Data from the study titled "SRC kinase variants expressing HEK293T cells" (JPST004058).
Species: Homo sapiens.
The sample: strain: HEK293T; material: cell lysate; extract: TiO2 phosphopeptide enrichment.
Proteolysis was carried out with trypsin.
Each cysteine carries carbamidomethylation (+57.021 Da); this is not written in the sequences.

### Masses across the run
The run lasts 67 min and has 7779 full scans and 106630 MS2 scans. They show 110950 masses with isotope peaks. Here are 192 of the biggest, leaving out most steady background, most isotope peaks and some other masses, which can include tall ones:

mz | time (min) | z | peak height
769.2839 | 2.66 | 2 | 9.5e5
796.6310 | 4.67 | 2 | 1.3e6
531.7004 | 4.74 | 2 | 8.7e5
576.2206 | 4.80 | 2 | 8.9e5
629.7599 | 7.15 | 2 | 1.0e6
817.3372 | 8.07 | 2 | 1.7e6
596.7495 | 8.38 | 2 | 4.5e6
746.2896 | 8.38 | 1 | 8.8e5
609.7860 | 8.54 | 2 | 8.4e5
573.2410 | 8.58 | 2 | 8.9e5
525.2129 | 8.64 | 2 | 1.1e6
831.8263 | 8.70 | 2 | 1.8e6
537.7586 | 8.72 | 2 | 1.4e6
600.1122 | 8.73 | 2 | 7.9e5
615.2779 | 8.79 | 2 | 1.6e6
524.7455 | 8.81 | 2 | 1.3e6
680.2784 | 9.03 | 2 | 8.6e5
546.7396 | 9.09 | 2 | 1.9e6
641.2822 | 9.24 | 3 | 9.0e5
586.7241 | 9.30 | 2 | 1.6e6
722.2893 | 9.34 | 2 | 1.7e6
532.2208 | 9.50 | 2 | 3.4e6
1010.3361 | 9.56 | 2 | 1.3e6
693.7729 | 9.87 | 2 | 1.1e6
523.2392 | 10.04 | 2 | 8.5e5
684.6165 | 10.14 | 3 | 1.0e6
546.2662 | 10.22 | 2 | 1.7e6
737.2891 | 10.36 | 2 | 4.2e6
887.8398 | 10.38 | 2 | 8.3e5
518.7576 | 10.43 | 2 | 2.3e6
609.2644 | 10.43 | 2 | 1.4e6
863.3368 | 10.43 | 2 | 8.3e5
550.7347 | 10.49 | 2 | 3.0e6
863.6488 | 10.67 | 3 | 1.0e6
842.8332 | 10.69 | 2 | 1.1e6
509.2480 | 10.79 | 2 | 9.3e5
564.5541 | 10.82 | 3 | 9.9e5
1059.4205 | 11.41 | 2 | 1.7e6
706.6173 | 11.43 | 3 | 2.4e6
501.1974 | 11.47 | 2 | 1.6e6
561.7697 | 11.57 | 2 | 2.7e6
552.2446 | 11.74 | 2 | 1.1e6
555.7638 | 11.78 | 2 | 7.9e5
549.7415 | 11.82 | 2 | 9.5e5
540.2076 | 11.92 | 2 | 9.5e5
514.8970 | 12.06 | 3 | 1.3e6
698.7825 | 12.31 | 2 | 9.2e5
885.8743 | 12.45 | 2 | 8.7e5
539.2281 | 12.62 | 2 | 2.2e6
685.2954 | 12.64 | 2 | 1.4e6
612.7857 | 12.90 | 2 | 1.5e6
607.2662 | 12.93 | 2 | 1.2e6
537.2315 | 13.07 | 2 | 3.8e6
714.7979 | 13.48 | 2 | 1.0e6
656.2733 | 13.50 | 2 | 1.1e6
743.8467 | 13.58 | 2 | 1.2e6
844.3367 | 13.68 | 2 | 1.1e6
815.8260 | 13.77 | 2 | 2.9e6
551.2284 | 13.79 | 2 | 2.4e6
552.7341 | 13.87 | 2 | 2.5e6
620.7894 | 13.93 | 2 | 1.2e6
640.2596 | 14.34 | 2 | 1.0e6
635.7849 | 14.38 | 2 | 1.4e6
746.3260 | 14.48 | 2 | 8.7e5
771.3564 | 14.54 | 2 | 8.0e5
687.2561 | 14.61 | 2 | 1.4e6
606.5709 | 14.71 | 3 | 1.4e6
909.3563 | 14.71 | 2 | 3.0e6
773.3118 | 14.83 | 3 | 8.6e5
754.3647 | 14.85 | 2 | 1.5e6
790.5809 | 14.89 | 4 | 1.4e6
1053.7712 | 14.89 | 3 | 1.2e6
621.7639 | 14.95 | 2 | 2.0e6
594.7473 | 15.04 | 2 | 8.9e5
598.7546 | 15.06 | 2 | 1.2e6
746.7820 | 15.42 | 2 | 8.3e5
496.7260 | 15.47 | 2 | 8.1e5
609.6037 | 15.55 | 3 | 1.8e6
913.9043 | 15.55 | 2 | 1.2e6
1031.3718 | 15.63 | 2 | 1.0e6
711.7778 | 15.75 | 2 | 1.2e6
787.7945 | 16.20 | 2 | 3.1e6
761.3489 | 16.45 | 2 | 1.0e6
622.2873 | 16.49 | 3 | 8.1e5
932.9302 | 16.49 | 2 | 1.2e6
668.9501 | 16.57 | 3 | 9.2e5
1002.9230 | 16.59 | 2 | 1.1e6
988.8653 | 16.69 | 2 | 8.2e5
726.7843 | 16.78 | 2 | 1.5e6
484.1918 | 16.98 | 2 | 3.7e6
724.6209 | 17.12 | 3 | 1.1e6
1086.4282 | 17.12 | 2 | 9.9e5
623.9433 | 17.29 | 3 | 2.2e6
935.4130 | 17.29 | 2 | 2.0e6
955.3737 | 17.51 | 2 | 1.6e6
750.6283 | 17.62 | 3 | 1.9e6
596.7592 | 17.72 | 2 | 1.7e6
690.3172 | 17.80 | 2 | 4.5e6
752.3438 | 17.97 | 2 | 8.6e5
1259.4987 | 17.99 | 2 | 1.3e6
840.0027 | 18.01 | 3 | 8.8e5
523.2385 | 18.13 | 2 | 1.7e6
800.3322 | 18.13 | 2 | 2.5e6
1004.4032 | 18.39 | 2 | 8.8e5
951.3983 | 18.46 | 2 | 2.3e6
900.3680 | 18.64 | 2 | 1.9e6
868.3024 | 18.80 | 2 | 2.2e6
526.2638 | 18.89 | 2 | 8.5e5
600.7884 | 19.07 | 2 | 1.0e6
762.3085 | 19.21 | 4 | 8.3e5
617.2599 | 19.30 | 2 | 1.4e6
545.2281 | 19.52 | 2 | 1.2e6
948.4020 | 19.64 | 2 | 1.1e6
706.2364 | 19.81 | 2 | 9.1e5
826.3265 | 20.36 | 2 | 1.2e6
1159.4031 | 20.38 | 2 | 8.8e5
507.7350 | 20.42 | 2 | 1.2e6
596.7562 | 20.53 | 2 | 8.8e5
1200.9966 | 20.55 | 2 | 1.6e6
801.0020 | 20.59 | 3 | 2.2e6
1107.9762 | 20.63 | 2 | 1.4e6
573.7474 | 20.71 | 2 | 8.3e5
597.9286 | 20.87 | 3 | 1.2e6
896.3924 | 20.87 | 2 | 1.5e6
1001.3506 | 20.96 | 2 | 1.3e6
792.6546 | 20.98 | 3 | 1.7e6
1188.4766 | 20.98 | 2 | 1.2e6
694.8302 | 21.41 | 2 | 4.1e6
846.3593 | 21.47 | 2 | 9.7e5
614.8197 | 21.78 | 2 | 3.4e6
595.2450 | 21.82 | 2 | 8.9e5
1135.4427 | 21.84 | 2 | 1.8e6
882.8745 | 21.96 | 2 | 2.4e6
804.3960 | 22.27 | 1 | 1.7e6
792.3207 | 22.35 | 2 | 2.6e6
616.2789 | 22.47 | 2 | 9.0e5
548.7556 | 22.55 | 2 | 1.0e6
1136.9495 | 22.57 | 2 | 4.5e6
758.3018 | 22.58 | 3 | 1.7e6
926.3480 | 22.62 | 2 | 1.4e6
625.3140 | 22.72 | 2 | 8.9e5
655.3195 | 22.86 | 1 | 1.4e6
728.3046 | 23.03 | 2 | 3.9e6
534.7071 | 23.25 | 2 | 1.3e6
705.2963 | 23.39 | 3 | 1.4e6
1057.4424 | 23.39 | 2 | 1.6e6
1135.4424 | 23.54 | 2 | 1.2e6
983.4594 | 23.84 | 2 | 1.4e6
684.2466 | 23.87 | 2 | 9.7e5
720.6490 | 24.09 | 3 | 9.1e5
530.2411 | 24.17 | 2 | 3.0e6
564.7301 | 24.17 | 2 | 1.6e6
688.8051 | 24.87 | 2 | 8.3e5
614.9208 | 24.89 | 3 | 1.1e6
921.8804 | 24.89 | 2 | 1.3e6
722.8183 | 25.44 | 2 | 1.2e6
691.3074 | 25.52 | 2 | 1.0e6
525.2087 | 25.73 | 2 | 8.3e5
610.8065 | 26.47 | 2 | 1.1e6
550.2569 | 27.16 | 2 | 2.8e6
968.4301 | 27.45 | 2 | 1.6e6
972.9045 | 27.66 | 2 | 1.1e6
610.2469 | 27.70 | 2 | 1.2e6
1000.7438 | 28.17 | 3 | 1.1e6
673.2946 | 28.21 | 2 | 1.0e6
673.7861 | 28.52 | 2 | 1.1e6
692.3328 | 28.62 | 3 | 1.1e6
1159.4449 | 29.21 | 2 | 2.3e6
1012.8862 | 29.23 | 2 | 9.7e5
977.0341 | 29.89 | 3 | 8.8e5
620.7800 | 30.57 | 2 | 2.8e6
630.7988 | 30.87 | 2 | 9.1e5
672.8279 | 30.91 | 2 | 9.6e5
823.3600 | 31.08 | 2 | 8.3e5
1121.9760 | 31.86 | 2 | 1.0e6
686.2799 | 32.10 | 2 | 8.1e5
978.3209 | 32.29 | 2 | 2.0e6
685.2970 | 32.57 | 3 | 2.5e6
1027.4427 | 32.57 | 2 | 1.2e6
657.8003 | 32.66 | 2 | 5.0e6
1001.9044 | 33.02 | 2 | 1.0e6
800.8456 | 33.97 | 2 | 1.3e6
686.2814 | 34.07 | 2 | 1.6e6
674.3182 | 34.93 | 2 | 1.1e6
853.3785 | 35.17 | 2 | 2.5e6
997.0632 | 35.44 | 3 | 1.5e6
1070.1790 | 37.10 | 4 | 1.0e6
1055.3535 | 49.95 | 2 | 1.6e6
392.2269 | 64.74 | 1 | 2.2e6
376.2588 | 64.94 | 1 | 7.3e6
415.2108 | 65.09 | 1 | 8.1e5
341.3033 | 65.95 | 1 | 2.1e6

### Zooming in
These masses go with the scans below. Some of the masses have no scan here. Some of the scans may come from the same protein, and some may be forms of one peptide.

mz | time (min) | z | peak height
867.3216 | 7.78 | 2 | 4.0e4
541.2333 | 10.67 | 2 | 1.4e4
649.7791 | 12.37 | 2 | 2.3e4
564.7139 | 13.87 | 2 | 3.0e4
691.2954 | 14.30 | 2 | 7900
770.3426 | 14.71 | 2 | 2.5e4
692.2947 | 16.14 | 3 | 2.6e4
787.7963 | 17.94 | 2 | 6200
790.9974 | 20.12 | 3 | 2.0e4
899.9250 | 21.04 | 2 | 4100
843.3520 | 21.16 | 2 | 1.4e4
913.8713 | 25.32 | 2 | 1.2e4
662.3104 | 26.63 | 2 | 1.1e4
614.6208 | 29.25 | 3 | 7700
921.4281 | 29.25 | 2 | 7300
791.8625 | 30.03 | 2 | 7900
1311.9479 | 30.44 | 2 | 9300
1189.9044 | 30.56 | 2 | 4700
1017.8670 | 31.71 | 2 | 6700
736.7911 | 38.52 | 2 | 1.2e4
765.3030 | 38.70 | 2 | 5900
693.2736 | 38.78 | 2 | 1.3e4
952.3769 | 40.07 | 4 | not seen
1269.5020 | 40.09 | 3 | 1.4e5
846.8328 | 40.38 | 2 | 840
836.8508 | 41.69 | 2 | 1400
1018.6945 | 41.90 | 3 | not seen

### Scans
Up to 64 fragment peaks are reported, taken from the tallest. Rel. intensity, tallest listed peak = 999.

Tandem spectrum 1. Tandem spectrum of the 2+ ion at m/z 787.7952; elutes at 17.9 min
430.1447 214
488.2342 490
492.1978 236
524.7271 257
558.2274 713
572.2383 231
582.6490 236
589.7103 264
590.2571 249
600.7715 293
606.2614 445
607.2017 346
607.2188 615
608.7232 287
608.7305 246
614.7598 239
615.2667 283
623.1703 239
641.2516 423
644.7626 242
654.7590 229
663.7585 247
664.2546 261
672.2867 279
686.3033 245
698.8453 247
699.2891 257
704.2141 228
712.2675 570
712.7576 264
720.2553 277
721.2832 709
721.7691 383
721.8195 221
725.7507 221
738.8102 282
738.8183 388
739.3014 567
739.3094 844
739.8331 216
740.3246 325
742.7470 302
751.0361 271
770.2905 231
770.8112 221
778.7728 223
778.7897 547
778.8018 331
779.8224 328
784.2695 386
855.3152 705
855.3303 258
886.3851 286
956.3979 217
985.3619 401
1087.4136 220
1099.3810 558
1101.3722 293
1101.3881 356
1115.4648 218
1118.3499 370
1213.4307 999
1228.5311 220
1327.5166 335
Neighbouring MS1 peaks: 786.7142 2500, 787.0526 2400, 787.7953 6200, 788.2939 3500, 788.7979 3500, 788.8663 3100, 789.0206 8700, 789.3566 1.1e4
Potential peptides:
1. KETES[Phospho]EAEDNLDD, 0.95
Fragment assignments: 488.23 is b4 | 558.23 is b10-H3PO4^2+ | 607.22 is b10^2+ | 614.76 is b11-H3PO4^2+ | 615.27 is b11-H3PO4^2+ iso1 | 654.76 is b11-H2O^2+ | 663.76 is b11^2+ | 664.25 is b11^2+ iso1 | 672.29 is b12-H3PO4^2+ | 686.30 is b6-H3PO4 | 712.27 is b12-H2O^2+ | 712.76 is b12-NH3^2+ | 720.26 is y6 | 721.28 is b12^2+ | 738.81 is precursor-H3PO4^2+ | 778.79 is precursor-H2O^2+ | 784.27 is b6 | 855.32 is b7 | 886.39 is b8-H3PO4 | 1099.38 is b9 | 1115.46 is b10-H3PO4 | 1213.43 is b10 | 1228.53 is b11-H3PO4

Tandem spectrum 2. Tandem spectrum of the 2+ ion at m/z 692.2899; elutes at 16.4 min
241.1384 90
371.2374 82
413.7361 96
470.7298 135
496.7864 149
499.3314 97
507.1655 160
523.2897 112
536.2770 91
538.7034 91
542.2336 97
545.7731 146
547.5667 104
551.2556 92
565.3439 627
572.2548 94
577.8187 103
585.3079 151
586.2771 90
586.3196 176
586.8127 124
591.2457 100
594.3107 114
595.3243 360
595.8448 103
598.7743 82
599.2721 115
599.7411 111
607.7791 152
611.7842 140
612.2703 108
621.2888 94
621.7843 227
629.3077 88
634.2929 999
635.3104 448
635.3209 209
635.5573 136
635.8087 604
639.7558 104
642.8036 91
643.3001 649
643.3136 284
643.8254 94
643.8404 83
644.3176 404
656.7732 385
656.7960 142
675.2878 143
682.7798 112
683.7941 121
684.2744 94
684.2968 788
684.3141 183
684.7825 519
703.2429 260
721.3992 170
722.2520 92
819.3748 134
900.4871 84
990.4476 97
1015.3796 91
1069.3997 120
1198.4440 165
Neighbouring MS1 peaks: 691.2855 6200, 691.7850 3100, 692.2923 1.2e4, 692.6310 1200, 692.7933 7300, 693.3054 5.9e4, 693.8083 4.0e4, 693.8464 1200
Potential peptides:
1. APQTS[Phospho]SS[Phospho]PPPVR, 0.35
2. APQT[Phospho]SSS[Phospho]PPPVR, 0.25
3. APQTS[Phospho]S[Phospho]SPPPVR, 0.20
4. APQT[Phospho]SS[Phospho]SPPPVR, 0.10
Fragment assignments for the leading candidate: 371.24 is y3 | 565.34 is y5 | 599.74 is y10-NH3^2+ | 607.78 is y11-H3PO4^2+ | 643.30 is precursor-H3PO4^2+ | 656.77 is y11^2+ | 721.40 is y7-H3PO4 | 819.37 is y7 | 1069.40 is y9-H2O | 1198.44 is y10-NH3

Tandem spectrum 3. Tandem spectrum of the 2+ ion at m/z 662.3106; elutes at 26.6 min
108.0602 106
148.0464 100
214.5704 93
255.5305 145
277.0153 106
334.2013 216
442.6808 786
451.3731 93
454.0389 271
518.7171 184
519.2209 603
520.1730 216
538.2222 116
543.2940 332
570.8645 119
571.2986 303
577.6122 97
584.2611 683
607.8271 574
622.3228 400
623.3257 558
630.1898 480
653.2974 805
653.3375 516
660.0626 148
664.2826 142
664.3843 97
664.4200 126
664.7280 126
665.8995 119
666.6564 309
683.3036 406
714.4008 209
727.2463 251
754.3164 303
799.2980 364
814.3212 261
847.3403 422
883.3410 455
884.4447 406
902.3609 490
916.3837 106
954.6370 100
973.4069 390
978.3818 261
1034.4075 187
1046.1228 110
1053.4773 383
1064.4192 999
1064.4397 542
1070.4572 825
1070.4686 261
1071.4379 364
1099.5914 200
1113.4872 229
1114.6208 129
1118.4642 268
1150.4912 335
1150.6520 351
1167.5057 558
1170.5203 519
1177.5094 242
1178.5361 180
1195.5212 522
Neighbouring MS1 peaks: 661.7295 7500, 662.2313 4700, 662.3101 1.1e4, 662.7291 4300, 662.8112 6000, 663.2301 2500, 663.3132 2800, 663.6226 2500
Potential peptides:
1. RPPGYY[Phospho]SYLK, 0.95
Fragment assignments: 571.30 is b5 | 584.26 is y9^2+ | 653.30 is precursor-H2O^2+ | 814.32 is b6 | 883.34 is b7-H2O | 916.38 is y6 | 973.41 is y7 | 1064.42 is b8 | 1070.46 is y8 | 1150.49 is y9-NH3 | 1167.51 is y9 | 1177.51 is b9

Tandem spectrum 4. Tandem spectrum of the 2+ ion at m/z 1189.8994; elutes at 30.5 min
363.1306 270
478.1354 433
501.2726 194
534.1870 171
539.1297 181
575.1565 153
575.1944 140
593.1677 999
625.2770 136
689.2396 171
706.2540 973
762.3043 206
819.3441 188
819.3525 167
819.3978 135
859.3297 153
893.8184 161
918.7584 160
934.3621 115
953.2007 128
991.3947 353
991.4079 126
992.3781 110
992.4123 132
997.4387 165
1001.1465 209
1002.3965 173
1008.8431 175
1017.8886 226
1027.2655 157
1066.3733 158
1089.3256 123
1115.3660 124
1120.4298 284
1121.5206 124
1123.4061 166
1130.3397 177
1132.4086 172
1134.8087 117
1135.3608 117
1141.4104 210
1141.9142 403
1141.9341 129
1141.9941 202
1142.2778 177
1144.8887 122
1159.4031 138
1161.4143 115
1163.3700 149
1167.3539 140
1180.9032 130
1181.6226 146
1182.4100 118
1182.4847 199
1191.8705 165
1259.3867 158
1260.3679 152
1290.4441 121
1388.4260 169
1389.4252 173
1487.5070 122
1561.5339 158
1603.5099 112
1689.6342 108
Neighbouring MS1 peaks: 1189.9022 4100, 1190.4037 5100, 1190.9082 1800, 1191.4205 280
Potential peptides:
1. MESEGGADDS[Phospho]AEEGDLLDDDDN, 0.85
2. something unlisted, 0.15
Fragment assignments: 478.14 is y4 | 534.19 is b5 | 575.16 is y5-H2O | 593.17 is y5 | 689.24 is y6-NH3 | 706.25 is y6 | 819.34 is y7 | 934.36 is y8 | 991.39 is y9 | 1120.43 is y10 | 1130.34 is b11 | 1161.41 is b12-H3PO4 | 1180.90 is precursor-H2O^2+ | 1259.39 is b12 | 1290.44 is b13-H3PO4 | 1388.43 is b13 | 1389.43 is b13 iso1 | 1487.51 is y13

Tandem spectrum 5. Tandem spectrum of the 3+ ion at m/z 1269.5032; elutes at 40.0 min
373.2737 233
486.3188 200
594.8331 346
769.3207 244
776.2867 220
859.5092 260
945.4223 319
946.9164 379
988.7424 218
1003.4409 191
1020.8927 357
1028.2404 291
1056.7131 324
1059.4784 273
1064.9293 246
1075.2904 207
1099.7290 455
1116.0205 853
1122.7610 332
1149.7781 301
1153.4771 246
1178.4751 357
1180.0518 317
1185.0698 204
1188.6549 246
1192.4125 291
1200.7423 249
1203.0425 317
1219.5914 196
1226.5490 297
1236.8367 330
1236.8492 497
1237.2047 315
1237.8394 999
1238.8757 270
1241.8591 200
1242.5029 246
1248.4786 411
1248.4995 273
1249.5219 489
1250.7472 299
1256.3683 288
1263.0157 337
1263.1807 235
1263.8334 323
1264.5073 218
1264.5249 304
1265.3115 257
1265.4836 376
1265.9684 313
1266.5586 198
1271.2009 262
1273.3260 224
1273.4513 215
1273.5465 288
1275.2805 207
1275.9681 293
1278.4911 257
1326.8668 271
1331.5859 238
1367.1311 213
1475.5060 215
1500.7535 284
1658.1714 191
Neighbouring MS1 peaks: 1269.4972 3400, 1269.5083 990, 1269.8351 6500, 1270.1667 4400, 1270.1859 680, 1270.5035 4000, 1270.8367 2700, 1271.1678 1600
Potential peptides:
1. M[Oxidation]ES[Phospho]EGGADDSAEEGDLLDDDDNEDRGDDQLELIK, 0.45
2. M[Oxidation]ESEGGADDS[Phospho]AEEGDLLDDDDNEDRGDDQLELIK, 0.15
3. something unlisted, 0.40
Fragment assignments for the leading candidate: 945.42 is y16^2+ | 1059.48 is y18^2+ | 1075.29 is b10 | 1116.02 is y19^2+ | 1236.84 is precursor-H3PO4^3+ | 1263.83 is precursor-NH3^3+ | 1266.56 is y22^2+

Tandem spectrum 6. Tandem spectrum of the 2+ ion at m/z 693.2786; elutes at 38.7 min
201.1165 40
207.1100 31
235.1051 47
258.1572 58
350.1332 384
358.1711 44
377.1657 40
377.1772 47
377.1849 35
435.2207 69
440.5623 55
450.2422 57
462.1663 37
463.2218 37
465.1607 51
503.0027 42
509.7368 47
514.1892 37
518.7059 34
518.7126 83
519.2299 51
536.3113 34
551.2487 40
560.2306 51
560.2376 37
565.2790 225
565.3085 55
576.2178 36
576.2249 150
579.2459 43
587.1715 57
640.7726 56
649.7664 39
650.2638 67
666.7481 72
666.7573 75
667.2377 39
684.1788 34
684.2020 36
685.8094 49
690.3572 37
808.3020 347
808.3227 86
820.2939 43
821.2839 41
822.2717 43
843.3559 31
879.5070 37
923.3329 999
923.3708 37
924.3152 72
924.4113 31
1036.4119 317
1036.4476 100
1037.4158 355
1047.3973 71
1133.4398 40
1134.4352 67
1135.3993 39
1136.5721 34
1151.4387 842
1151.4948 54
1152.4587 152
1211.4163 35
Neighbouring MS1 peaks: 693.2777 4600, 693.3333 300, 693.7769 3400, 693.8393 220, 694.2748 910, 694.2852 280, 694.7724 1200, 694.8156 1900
Potential peptides:
1. SFDLDY[Phospho]DFQR, 0.99
Fragment assignments: 207.11 is a2 | 235.11 is b2 | 350.13 is b3 | 435.22 is a4 | 450.24 is y3 | 462.17 is y6^2+ | 463.22 is b4 | 518.71 is y7^2+ | 560.24 is b5-H2O | 565.28 is y4 | 576.22 is y8^2+ | 587.17 is internal DLDY[Phospho] | 649.77 is y9^2+ | 808.30 is y5 | 821.28 is b6 | 923.33 is y6 | 1036.41 is y7 | 1037.42 is y7 iso1 | 1133.44 is y8-H2O | 1134.44 is y8-NH3 | 1151.44 is y8 | 1211.42 is b9

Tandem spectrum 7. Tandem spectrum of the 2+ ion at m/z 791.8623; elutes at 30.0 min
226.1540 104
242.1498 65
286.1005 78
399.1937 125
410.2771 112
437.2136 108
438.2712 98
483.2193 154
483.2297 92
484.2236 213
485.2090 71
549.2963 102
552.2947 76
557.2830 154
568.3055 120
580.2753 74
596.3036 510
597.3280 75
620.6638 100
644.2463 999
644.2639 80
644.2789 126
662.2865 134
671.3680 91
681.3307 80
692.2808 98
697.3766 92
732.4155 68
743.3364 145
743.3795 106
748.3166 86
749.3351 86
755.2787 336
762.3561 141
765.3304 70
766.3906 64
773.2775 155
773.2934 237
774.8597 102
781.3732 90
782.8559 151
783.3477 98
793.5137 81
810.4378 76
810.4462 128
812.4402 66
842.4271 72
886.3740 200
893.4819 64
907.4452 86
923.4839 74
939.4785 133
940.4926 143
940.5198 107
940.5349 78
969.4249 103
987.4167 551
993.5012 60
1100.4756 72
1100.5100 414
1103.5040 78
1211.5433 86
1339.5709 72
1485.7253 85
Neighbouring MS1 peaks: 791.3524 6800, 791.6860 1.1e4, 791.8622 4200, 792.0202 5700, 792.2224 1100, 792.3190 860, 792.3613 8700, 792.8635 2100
Potential peptides:
1. PQEQLTLEPY[Phospho]ER, 0.99
Fragment assignments: 242.15 is internal QL | 483.22 is b4 | 485.21 is y7-H2O^2+ | 596.30 is b5 | 644.25 is y4 | 743.34 is y11^2+ | 755.28 is y5-H2O | 773.29 is y5 | 782.86 is precursor-H2O^2+ | 783.35 is precursor-NH3^2+ | 810.44 is b7 | 886.37 is y6 | 939.48 is b8 | 969.42 is y7-H2O | 987.42 is y7 | 1100.51 is y8 | 1211.54 is y9-NH3

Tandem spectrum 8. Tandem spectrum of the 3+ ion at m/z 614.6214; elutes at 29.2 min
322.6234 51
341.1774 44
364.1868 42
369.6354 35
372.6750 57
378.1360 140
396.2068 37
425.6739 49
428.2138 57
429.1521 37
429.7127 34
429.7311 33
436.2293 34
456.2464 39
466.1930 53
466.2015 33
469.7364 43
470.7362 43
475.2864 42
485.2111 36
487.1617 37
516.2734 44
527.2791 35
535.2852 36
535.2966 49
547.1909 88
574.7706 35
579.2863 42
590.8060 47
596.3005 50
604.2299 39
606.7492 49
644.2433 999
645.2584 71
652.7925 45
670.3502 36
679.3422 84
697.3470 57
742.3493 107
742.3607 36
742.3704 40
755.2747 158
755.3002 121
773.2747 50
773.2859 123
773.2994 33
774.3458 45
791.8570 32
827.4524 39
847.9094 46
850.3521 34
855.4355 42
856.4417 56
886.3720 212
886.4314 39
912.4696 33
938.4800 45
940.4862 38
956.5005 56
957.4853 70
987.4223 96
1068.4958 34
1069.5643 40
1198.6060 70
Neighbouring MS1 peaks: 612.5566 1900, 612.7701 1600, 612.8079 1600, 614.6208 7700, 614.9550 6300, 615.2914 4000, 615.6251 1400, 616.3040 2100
Compared with scan 7, the neutral mass is about 259.13 Da heavier. Shared peaks include that scan's y4, y5, y6 and y7. Shifted by that mass: that scan's b4 to 742.36 (b6 here), b5 to 855.44 (b7 here), b7 to 1069.56 (b9 here), b8 to 1198.61 (b10 here).
Potential peptides:
1. MKPQEQLTLEPY[Phospho]ER, 0.99
Fragment assignments: 322.62 is y4^2+ | 378.14 is y5-H2O^2+ | 469.74 is b8-H2O^2+ | 485.21 is y7-H2O^2+ | 535.29 is b9^2+ | 547.19 is y3 | 590.81 is b10-H2O^2+ | 596.30 is internal PQEQL | 644.24 is y4 | 697.35 is internal PQEQLT | 742.36 is b6 | 755.27 is y5-H2O | 773.29 is y5 | 791.86 is y12^2+ | 855.44 is b7 | 886.37 is y6 | 938.48 is b8-H2O | 956.50 is b8 | 987.42 is y7 | 1069.56 is b9 | 1198.61 is b10

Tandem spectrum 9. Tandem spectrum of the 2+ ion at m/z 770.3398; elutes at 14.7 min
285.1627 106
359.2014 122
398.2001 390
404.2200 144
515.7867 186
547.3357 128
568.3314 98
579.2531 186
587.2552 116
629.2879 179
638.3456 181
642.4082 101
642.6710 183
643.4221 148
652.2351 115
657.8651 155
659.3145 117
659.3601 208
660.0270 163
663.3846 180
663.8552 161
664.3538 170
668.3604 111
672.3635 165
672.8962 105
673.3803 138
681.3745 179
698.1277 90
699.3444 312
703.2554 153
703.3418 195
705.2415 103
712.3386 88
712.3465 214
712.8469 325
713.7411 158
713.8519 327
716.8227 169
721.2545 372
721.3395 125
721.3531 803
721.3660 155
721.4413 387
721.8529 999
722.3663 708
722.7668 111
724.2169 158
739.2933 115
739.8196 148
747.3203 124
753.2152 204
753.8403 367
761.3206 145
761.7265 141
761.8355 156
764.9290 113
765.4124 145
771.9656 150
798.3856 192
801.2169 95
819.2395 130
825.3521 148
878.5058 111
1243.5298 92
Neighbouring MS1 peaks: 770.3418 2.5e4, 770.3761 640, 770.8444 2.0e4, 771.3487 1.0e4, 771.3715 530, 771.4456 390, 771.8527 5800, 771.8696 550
Potential peptides:
1. APQTSS[Phospho]S[Phospho]PPPVRR, 0.45
2. APQTS[Phospho]SS[Phospho]PPPVRR, 0.30
3. APQT[Phospho]SSS[Phospho]PPPVRR, 0.10
Fragment assignments for the leading candidate: 398.20 is b4 | 547.34 is internal PPPVR | 652.24 is b6 | 721.25 is b7-H3PO4 | 721.35 is precursor-H3PO4^2+ | 721.44 is y6 | 721.85 is precursor-H3PO4^2+ iso1 | 761.32 is precursor-H2O^2+ | 761.84 is precursor-NH3^2+ | 801.22 is b7-H2O | 819.24 is b7 | 1243.53 is y10

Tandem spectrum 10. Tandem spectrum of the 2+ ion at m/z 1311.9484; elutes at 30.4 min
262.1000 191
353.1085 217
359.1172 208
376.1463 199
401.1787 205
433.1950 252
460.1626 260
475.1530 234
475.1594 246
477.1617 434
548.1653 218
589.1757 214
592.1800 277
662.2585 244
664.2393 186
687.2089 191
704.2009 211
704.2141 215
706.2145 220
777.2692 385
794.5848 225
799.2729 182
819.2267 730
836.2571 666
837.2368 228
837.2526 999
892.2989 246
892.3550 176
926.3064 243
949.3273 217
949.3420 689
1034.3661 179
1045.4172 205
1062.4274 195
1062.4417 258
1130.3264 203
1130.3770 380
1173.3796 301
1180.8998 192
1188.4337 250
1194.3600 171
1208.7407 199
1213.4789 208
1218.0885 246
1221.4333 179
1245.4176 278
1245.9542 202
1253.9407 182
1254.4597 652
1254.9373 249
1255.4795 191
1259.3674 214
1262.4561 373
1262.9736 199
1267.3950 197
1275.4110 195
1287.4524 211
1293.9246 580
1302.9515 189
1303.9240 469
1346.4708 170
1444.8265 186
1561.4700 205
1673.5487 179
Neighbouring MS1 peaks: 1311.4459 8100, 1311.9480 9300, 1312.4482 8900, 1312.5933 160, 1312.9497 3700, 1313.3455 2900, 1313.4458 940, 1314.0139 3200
Potential peptides:
1. MESEGGADDS[Phospho]AEEGDLLDDDDNED, 0.90
Fragment assignments: 359.12 is y3-H2O | 477.16 is b4 | 589.18 is y5-H2O | 704.20 is y6-H2O | 777.27 is b8 | 819.23 is y7-H2O | 837.24 is y7 | 892.30 is b9 | 1130.33 is b11 | 1259.37 is b12 | 1302.95 is precursor-H2O^2+ | 1346.47 is y12-H2O | 1673.55 is b16

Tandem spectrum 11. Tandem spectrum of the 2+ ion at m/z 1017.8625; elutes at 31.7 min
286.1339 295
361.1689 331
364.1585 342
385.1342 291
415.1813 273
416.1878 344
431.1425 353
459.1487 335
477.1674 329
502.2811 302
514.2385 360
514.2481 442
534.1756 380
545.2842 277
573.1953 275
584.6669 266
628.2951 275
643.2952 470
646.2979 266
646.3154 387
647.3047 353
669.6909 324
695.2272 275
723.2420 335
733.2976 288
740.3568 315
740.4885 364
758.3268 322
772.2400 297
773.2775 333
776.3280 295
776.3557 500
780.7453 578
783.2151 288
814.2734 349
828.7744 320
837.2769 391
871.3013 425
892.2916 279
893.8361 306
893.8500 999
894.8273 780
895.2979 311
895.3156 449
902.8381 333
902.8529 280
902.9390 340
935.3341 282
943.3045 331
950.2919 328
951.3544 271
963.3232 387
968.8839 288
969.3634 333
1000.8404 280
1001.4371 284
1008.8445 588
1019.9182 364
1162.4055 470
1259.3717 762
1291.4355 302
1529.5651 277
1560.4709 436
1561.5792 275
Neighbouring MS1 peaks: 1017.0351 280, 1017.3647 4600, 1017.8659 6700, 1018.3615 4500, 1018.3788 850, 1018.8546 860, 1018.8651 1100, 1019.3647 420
Compared with scan 10, this peptide measures about 588.17 Da lighter. Recurring here: scan 10's b4, b9 and b12.
Potential peptides:
1. MESEGGADDS[Phospho]AEEGDLLDD, 0.60
2. something unlisted, 0.40
Fragment assignments: 459.15 is b4-H2O | 477.17 is b4 | 573.20 is b6-H2O | 758.33 is y7-H2O | 776.33 is y7 | 892.29 is b9 | 968.88 is precursor-H3PO4^2+ | 1008.84 is precursor-H2O^2+ | 1259.37 is b12 | 1560.47 is b15

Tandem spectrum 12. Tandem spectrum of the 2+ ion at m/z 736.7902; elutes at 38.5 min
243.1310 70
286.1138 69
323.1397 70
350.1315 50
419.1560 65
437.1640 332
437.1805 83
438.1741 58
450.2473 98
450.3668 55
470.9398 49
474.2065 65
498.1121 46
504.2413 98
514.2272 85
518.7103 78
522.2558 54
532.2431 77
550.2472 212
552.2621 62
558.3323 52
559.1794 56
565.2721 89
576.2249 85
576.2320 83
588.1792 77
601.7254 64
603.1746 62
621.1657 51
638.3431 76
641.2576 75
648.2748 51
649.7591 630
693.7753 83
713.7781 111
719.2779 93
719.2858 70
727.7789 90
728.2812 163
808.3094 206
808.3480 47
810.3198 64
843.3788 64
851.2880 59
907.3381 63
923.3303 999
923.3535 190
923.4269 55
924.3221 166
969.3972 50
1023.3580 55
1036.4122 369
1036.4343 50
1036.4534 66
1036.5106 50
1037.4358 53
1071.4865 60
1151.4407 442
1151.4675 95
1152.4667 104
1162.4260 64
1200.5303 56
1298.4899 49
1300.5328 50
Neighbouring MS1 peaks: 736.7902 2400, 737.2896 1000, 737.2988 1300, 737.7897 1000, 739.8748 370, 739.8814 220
Relative to scan 6, this peptide measures about 87.02 Da heavier. The peaks in common include that scan's y4, y5, y6, y7, y7^2+, y8, y8^2+ and y9^2+. Shifted by that mass: that scan's b3 to 437.16 (b4 here), b4 to 550.25 (b5 here).
Potential peptides:
1. SSFDLDY[Phospho]DFQR, 0.99
Fragment assignments: 419.16 is b4-H2O | 437.16 is b4 | 450.25 is y3 | 518.71 is y7^2+ | 522.26 is a5 | 532.24 is b5-H2O | 550.25 is b5 | 565.27 is y4 | 576.22 is y8^2+ | 649.76 is y9^2+ | 727.78 is precursor-H2O^2+ | 728.28 is precursor-NH3^2+ | 808.31 is y5 | 923.33 is y6 | 1036.41 is y7 | 1151.44 is y8

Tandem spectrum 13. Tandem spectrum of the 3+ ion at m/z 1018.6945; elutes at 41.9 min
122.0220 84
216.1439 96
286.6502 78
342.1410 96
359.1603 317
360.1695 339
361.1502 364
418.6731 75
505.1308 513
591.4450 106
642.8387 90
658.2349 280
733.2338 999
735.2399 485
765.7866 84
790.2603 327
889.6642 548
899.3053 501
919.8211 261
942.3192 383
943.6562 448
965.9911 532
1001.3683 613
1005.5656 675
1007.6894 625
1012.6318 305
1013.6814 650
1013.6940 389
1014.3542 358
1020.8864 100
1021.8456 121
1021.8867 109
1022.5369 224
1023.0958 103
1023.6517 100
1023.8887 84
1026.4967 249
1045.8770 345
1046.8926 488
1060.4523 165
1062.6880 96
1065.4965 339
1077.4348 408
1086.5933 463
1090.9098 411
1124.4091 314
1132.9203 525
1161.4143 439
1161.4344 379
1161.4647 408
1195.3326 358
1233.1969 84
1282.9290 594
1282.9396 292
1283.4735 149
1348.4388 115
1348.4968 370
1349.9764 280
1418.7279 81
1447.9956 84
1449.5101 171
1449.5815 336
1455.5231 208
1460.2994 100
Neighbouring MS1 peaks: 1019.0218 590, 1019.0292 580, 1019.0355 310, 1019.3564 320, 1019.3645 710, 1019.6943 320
Potential peptides:
1. SAAEMY[Phospho]GSSFDLDYDFQRDY[Phospho]Y[Phospho]DR, 0.25
2. SAAEMY[Phospho]GSSFDLDY[Phospho]DFQRDYY[Phospho]DR, 0.15
3. SAAEMY[Phospho]GSSFDLDY[Phospho]DFQRDY[Phospho]YDR, 0.15
4. something unlisted, 0.45
Fragment assignments for the leading candidate: 359.16 is b4 | 733.23 is b6 | 790.26 is b7 | 1045.88 is y14^2+ | 1124.41 is y16-NH3^2+ | 1132.92 is y16^2+ | 1161.43 is y17^2+ | 1282.94 is y18^2+ | 1348.44 is y19^2+

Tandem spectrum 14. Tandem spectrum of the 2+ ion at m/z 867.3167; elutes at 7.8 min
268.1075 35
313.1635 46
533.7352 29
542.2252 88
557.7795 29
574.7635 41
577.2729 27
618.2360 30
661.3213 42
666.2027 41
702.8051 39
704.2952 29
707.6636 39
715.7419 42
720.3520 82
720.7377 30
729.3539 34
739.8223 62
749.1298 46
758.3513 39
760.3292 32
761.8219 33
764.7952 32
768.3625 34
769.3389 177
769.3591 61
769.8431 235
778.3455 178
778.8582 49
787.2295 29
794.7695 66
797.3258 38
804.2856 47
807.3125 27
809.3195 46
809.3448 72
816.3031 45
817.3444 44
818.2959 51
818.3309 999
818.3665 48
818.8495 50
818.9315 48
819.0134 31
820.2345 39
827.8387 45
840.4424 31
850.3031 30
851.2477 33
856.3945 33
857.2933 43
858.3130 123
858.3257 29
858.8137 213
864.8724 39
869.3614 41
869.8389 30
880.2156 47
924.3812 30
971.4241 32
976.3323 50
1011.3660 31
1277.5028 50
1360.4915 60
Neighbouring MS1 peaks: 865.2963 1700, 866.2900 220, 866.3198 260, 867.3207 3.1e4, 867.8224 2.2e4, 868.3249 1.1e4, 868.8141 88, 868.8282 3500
Potential peptides:
1. S[Phospho]RSGS[Phospho]QGRTDS[Phospho]VEK, 0.15
2. SRS[Phospho]GS[Phospho]QGRTDS[Phospho]VEK, 0.15
3. S[Phospho]RS[Phospho]GSQGRTDS[Phospho]VEK, 0.10
4. something unlisted, 0.60
Fragment assignments for the leading candidate: 313.16 is b3-H3PO4 | 542.23 is y4 | 720.74 is b12-H2O^2+ | 818.33 is precursor-H3PO4^2+ | 820.23 is b7 | 858.31 is precursor-H2O^2+ | 858.81 is precursor-NH3^2+ | 971.42 is y8 | 976.33 is b8 | 1360.49 is b12-H3PO4

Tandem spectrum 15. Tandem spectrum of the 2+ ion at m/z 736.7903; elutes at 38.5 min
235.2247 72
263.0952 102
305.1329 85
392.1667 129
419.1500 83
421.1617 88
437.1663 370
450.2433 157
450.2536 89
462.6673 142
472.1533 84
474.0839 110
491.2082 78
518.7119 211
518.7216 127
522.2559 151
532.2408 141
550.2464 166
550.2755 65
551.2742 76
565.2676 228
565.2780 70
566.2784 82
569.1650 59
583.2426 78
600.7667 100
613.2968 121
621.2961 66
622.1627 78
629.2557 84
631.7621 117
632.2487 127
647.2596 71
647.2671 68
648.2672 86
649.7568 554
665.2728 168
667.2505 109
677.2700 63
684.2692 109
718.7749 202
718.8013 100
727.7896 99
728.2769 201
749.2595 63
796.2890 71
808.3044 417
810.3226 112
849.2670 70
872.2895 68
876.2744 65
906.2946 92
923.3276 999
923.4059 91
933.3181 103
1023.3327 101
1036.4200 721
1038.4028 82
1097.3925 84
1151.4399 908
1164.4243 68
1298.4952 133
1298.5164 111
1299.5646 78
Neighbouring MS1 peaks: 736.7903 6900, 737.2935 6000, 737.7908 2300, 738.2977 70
The same precursor as scan 12 and at about the same time. The peaks in common include that scan's y3, y4, y5, y6, y7, y7^2+, y8 and y9^2+.
Potential peptides:
1. SSFDLDY[Phospho]DFQR, 0.99
Fragment assignments: 419.15 is b4-H2O | 437.17 is b4 | 450.24 is y3 | 518.71 is y7^2+ | 522.26 is a5 | 532.24 is b5-H2O | 550.25 is b5 | 565.28 is y4 | 647.27 is b6-H2O | 649.76 is y9^2+ | 665.27 is b6 | 684.27 is y10-H2O^2+ | 727.79 is precursor-H2O^2+ | 728.28 is precursor-NH3^2+ | 808.30 is y5 | 906.29 is y6-NH3 | 923.33 is y6 | 1023.33 is b8 | 1036.42 is y7 | 1151.44 is y8 | 1298.52 is y9

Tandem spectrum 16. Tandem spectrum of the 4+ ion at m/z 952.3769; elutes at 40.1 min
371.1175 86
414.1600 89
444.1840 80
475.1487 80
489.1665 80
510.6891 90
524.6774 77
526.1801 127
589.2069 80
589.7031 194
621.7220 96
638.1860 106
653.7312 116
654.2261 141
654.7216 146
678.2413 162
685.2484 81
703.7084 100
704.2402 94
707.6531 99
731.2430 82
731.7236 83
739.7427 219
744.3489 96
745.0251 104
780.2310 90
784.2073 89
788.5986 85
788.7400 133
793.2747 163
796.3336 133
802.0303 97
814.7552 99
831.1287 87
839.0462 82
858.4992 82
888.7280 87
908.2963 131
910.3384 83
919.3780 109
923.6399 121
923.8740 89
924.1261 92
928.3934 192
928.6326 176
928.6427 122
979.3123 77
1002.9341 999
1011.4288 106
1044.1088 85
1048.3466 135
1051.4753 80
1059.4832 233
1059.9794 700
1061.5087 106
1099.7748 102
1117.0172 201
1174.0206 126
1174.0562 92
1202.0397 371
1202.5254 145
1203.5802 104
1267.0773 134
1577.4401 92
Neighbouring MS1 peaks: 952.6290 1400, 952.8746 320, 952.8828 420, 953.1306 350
Potential peptides:
1. M[Oxidation]ESEGGADDS[Phospho]AEEGDLLDDDDNEDRGDDQLELIK, 0.90
Fragment assignments: 444.18 is internal DRGD | 475.15 is b4-H2O | 678.24 is b7 | 744.35 is y19^3+ | 793.27 is b8 | 858.50 is y7 | 908.30 is b9 | 1002.93 is y17^2+ | 1048.35 is b11-H3PO4 | 1059.48 is y18^2+ | 1202.04 is y21^2+

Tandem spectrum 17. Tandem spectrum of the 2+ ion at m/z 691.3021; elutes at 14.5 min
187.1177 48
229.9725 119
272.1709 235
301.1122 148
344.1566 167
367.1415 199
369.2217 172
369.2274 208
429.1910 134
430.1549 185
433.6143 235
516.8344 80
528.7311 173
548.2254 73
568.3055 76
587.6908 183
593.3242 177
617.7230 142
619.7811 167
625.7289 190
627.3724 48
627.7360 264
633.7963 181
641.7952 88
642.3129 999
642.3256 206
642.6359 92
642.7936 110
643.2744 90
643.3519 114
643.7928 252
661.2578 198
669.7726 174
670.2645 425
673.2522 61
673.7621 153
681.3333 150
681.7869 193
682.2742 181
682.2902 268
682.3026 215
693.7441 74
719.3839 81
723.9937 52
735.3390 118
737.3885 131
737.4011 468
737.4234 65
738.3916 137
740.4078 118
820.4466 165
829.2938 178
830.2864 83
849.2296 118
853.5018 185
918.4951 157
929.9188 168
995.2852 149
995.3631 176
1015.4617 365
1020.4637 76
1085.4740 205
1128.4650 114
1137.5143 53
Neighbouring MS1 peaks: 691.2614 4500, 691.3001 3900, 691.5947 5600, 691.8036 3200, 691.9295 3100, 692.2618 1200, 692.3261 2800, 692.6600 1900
Potential peptides:
1. AKS[Phospho]PT[Phospho]PSPSPPR, 0.80
2. AKS[Phospho]PTPSPS[Phospho]PPR, 0.10
3. AKS[Phospho]PTPS[Phospho]PSPPR, 0.05
Fragment assignments for the leading candidate: 272.17 is y2 | 367.14 is b3 | 369.22 is y3 | 642.31 is precursor-H3PO4^2+ | 682.29 is precursor-H2O^2+ | 719.38 is y7-H2O | 737.39 is y7 | 820.45 is y8-H3PO4 | 829.29 is b7 | 995.36 is b9-H2O | 1015.46 is y9

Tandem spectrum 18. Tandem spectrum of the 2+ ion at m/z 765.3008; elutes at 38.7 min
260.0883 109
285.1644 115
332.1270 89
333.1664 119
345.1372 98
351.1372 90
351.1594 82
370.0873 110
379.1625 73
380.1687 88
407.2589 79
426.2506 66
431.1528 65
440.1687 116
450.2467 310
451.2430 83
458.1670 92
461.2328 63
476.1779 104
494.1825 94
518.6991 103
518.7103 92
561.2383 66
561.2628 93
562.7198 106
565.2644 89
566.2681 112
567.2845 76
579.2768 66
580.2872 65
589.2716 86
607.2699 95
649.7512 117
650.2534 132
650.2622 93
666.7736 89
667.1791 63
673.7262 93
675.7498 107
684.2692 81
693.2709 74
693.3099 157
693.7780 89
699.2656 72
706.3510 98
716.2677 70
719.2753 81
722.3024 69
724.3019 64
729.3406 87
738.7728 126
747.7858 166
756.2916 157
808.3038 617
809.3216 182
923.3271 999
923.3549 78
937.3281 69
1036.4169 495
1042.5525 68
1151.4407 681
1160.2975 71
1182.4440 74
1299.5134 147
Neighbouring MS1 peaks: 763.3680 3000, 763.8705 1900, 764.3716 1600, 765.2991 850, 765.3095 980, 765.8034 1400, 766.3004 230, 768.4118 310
Relative to scan 15, this peptide measures about 57.02 Da heavier. The peaks in common include that scan's y3, y4, y5, y6, y7, y7^2+, y8 and y9^2+. Shifted by that mass: that scan's b4 to 494.18 (b5 here), b5 to 607.27 (b6 here), b6 to 722.30 (b7 here).
Potential peptides:
1. GSSFDLDY[Phospho]DFQR, 0.99
Fragment assignments: 285.16 is y2-H2O | 379.16 is b4 | 450.25 is y3 | 476.18 is b5-H2O | 494.18 is b5 | 518.71 is y7^2+ | 565.26 is y4 | 579.28 is a6 | 589.27 is b6-H2O | 607.27 is b6 | 649.75 is y9^2+ | 650.25 is y9^2+ iso1 | 684.27 is y10-H2O^2+ | 693.27 is y10^2+ | 693.78 is y10^2+ iso1 | 722.30 is b7 | 756.29 is precursor-H2O^2+ | 808.30 is y5 | 923.33 is y6 | 1036.42 is y7 | 1151.44 is y8

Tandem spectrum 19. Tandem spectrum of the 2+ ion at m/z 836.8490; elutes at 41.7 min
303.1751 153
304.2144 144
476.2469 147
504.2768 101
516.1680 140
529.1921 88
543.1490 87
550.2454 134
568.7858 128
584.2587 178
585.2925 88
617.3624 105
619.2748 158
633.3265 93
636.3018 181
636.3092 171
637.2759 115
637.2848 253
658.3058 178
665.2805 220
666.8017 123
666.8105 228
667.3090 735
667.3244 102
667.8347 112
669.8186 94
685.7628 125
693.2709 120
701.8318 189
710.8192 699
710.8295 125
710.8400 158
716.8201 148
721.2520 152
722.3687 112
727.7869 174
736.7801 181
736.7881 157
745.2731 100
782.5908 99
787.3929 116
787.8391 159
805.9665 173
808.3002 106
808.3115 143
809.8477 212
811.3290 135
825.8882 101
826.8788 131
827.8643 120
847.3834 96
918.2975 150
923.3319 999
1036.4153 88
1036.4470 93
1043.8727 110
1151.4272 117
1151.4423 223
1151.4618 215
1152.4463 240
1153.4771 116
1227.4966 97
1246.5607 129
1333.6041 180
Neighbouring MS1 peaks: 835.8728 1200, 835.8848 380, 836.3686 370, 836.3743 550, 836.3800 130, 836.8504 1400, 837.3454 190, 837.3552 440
Compared with scan 15, the neutral mass is about 200.12 Da heavier. The peaks in common include scan 15's y5, y6, y7 and y8. Shifted by that mass: that scan's b4 to 637.28 (b6 here).
Potential peptides:
1. LSSSFDLDY[Phospho]DFQR, 0.99
Fragment assignments: 303.18 is y2 | 619.27 is b6-H2O | 637.28 is b6 | 693.27 is y10^2+ | 727.79 is y11-H2O^2+ | 736.79 is y11^2+ | 808.30 is y5 | 847.38 is b8-H2O | 923.33 is y6 | 1036.42 is y7 | 1151.44 is y8 | 1152.45 is y8 iso1

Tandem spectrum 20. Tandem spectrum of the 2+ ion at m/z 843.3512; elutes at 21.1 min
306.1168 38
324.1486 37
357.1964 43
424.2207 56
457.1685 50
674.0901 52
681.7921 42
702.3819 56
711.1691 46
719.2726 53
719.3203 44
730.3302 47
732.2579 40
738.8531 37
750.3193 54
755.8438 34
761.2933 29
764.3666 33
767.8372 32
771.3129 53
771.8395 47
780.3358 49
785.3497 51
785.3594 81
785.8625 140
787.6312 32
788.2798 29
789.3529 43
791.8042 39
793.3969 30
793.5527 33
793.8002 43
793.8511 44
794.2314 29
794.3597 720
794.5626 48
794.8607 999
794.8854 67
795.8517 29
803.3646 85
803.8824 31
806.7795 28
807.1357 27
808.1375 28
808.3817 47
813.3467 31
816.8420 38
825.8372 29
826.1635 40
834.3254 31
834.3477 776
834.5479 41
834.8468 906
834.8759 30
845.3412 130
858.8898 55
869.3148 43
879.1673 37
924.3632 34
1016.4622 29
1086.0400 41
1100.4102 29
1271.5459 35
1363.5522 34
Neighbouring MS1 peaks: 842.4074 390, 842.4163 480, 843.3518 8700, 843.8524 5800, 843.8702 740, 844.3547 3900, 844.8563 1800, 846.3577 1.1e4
Potential peptides:
1. EGHGSS[Phospho]SFDRELER, 0.30
2. EGHGSSS[Phospho]FDRELER, 0.30
3. EGHGS[Phospho]SSFDRELER, 0.25
Fragment assignments for the leading candidate: 306.12 is b3-H2O | 681.79 is y11^2+ | 702.38 is y5 | 750.32 is y12^2+ | 771.31 is b8-H3PO4 | 794.36 is precursor-H3PO4^2+ | 794.86 is precursor-H3PO4^2+ iso1 | 834.35 is precursor-H2O^2+ | 834.85 is precursor-NH3^2+

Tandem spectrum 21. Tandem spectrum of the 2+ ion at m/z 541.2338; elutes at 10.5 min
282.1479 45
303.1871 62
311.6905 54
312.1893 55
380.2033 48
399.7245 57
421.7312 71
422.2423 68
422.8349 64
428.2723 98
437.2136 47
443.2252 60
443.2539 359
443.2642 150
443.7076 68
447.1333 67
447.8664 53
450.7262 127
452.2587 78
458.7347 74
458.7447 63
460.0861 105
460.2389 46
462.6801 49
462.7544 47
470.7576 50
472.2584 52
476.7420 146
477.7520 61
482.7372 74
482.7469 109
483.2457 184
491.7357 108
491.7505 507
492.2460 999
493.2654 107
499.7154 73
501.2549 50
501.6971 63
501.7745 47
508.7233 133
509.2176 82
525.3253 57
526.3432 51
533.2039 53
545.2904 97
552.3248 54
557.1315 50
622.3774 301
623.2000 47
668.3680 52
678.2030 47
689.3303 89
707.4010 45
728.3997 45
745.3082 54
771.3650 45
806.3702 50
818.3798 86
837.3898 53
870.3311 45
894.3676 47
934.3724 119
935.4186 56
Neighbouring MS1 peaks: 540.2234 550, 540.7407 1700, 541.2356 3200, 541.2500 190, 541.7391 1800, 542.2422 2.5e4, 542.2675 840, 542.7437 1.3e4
Potential peptides:
1. T[Phospho]PT[Phospho]PPPRR, 0.98
Fragment assignments: 311.69 is y5^2+ | 428.27 is y3 | 450.73 is y7^2+ | 460.09 is b3 | 492.25 is precursor-H3PO4^2+ | 525.33 is y4 | 622.38 is y5

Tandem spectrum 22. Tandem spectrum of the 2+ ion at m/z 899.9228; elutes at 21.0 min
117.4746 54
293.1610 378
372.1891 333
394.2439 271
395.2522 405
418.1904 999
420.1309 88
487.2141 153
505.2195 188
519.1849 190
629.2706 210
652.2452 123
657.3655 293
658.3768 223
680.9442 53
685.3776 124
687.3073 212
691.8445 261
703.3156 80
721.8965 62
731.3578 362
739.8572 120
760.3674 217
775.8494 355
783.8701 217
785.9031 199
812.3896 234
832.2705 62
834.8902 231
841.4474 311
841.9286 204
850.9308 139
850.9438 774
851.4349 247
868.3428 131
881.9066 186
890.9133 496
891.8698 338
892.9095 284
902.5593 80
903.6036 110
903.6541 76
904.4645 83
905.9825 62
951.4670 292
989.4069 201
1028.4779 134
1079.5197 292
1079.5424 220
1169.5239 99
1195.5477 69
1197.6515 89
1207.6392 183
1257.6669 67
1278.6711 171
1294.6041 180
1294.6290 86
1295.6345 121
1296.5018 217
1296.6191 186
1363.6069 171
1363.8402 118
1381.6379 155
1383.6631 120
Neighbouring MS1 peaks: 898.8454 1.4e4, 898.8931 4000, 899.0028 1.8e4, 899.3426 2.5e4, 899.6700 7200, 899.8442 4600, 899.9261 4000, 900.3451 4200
Potential peptides:
1. KPPAPPS[Phospho]PVQSQSPSTN, 0.85
2. something unlisted, 0.15
Fragment assignments: 394.24 is b4 | 418.19 is y4 | 487.21 is y5-H2O | 505.22 is y5 | 657.37 is b7-H3PO4 | 739.86 is b14^2+ | 850.93 is precursor-H3PO4^2+ | 851.43 is precursor-H3PO4^2+ iso1 | 890.91 is precursor-H2O^2+ | 951.47 is b9 | 1079.52 is b10 | 1294.63 is b12 | 1295.63 is b12 iso1 | 1381.64 is b13

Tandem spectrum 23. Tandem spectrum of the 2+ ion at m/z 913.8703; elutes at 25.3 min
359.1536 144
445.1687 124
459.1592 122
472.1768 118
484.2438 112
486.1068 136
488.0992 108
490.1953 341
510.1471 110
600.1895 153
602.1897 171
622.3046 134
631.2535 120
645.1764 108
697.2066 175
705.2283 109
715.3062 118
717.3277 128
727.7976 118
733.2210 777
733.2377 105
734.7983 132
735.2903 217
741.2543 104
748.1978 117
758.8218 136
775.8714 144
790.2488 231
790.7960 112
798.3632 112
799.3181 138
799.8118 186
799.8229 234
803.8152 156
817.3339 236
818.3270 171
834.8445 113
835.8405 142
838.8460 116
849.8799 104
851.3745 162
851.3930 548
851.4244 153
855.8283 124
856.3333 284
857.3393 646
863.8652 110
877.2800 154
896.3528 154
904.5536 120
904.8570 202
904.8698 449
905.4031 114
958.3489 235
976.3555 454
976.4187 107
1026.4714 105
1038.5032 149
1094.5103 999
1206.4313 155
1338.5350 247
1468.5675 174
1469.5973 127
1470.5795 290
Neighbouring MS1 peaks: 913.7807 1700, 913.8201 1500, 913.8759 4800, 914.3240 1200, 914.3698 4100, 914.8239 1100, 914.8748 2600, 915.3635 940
Potential peptides:
1. SAAEMY[Phospho]GSVTEHPSPSP, 0.99
Fragment assignments: 359.15 is b4 | 472.18 is b5-H2O | 484.24 is y5 | 490.20 is b5 | 705.23 is a6 | 733.22 is b6 | 734.80 is y13^2+ | 790.25 is b7 | 799.32 is y14^2+ | 799.82 is y14^2+ iso1 | 803.82 is b15-H2O^2+ | 834.84 is y15^2+ | 851.39 is y8 | 856.33 is b16^2+ | 877.28 is b8 | 904.87 is precursor-H2O^2+ | 958.35 is b9-H2O | 976.36 is b9 | 1094.51 is y11 | 1206.43 is b11 | 1468.57 is y13

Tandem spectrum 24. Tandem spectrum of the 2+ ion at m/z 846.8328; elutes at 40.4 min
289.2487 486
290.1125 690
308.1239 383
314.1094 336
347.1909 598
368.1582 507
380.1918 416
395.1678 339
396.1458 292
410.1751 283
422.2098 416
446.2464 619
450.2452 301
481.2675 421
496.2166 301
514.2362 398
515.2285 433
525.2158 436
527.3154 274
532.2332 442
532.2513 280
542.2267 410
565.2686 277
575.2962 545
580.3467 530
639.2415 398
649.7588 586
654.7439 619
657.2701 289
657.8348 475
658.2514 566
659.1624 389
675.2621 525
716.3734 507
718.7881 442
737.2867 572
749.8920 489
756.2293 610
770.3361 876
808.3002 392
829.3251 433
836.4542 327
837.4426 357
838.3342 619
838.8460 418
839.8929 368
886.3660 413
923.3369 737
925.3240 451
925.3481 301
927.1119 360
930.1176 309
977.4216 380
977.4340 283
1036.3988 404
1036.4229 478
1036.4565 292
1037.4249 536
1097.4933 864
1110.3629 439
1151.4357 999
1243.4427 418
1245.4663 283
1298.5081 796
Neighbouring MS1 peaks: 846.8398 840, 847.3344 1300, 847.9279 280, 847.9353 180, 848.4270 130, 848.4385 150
Relative to scan 18, the neutral mass is about 163.06 Da heavier. Recurring here: that scan's y3, y4, y5, y6, y7, y8 and y9^2+. Shifted by that mass: scan 18's b4 to 542.23 (b5 here), b6 to 770.34 (b7 here).
Potential peptides:
1. YGSSFDLDY[Phospho]DFQR, 0.99
Fragment assignments: 290.11 is b3-H2O | 308.12 is b3 | 450.25 is y3 | 542.23 is b5 | 565.27 is y4 | 639.24 is b6-H2O | 649.76 is y9^2+ | 770.34 is b7 | 808.30 is y5 | 838.33 is precursor-NH3^2+ | 923.34 is y6 | 1036.42 is y7 | 1037.42 is y7 iso1 | 1110.36 is b9-H2O | 1151.44 is y8 | 1243.44 is b10 | 1298.51 is y9

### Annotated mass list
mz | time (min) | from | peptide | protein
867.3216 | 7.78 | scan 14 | S[Phospho]RSGS[Phospho]QGRTDS[Phospho]VEK (only a guess) | PRPF38B, if the peptide is right
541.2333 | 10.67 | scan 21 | T[Phospho]PT[Phospho]PPPRR | SRRM1
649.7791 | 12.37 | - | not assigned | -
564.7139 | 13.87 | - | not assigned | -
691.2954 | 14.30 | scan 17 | AKS[Phospho]PT[Phospho]PSPSPPR (site uncertain) | SRRM1
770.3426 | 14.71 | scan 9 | APQTSS[Phospho]S[Phospho]PPPVRR (site uncertain) | SRRM1
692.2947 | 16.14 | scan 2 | APQTS[Phospho]SS[Phospho]PPPVR (site uncertain) | SRRM1
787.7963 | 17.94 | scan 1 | KETES[Phospho]EAEDNLDD | SRRM1
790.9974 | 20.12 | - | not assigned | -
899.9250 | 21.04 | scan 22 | KPPAPPS[Phospho]PVQSQSPSTN | SRRM1
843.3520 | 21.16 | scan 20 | EGHGSS[Phospho]SFDRELER (site uncertain) | PRPF38B
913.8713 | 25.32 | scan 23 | SAAEMY[Phospho]GSVTEHPSPSP | HNRNPC
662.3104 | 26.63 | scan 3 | RPPGYY[Phospho]SYLK | USP10
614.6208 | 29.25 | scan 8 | MKPQEQLTLEPY[Phospho]ER | FBL
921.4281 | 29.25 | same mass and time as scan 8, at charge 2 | MKPQEQLTLEPY[Phospho]ER | FBL
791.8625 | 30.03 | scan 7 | PQEQLTLEPY[Phospho]ER | FBL (or a close relative)
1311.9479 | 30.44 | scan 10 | MESEGGADDS[Phospho]AEEGDLLDDDDNED | HNRNPC
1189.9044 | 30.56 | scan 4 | MESEGGADDS[Phospho]AEEGDLLDDDDN | HNRNPC
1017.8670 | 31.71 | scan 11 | MESEGGADDS[Phospho]AEEGDLLDD (uncertain) | HNRNPC, if the peptide is right
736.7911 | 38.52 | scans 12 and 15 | SSFDLDY[Phospho]DFQR | HNRNPC
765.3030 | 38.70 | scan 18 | GSSFDLDY[Phospho]DFQR | a variant or close relative of HNRNPC
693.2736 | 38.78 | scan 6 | SFDLDY[Phospho]DFQR | HNRNPC
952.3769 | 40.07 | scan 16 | M[Oxidation]ESEGGADDS[Phospho]AEEGDLLDDDDNEDRGDDQLELIK | HNRNPC
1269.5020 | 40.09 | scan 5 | M[Oxidation]ES[Phospho]EGGADDSAEEGDLLDDDDNEDRGDDQLELIK (only a guess) | HNRNPC, if the peptide is right
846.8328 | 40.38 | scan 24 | YGSSFDLDY[Phospho]DFQR | a variant or close relative of HNRNPC
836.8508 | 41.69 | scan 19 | LSSSFDLDY[Phospho]DFQR | HNRNPC
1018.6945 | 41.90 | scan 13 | SAAEMY[Phospho]GSSFDLDYDFQRDY[Phospho]Y[Phospho]DR (only a guess) | a variant or close relative of HNRNPC, if the peptide is right

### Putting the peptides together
- Scans 1, 2, 9, 17, 21 and 22: 6 peptides of Serine/arginine repetitive matrix protein 1 (SRRM1, Q8IYB3). These scans cover residues 572-579, 690-702, 763-779, 789-800 and 870-882 of its 904 residues.
- Scans 4, 6, 10, 12, 15, 16, 18, 19, 23 and 24: 9 peptides of Heterogeneous nuclear ribonucleoproteins C1/C2 (HNRNPC, P07910) or of its close relatives. Scans 5, 11 and 13 may belong here too.
- Scans 7 and 8: 2 peptides of rRNA 2'-O-methyltransferase fibrillarin (FBL, P22087). These scans cover residues 291-304 of its 321 residues. 1 of the peptides could also come from a close relative.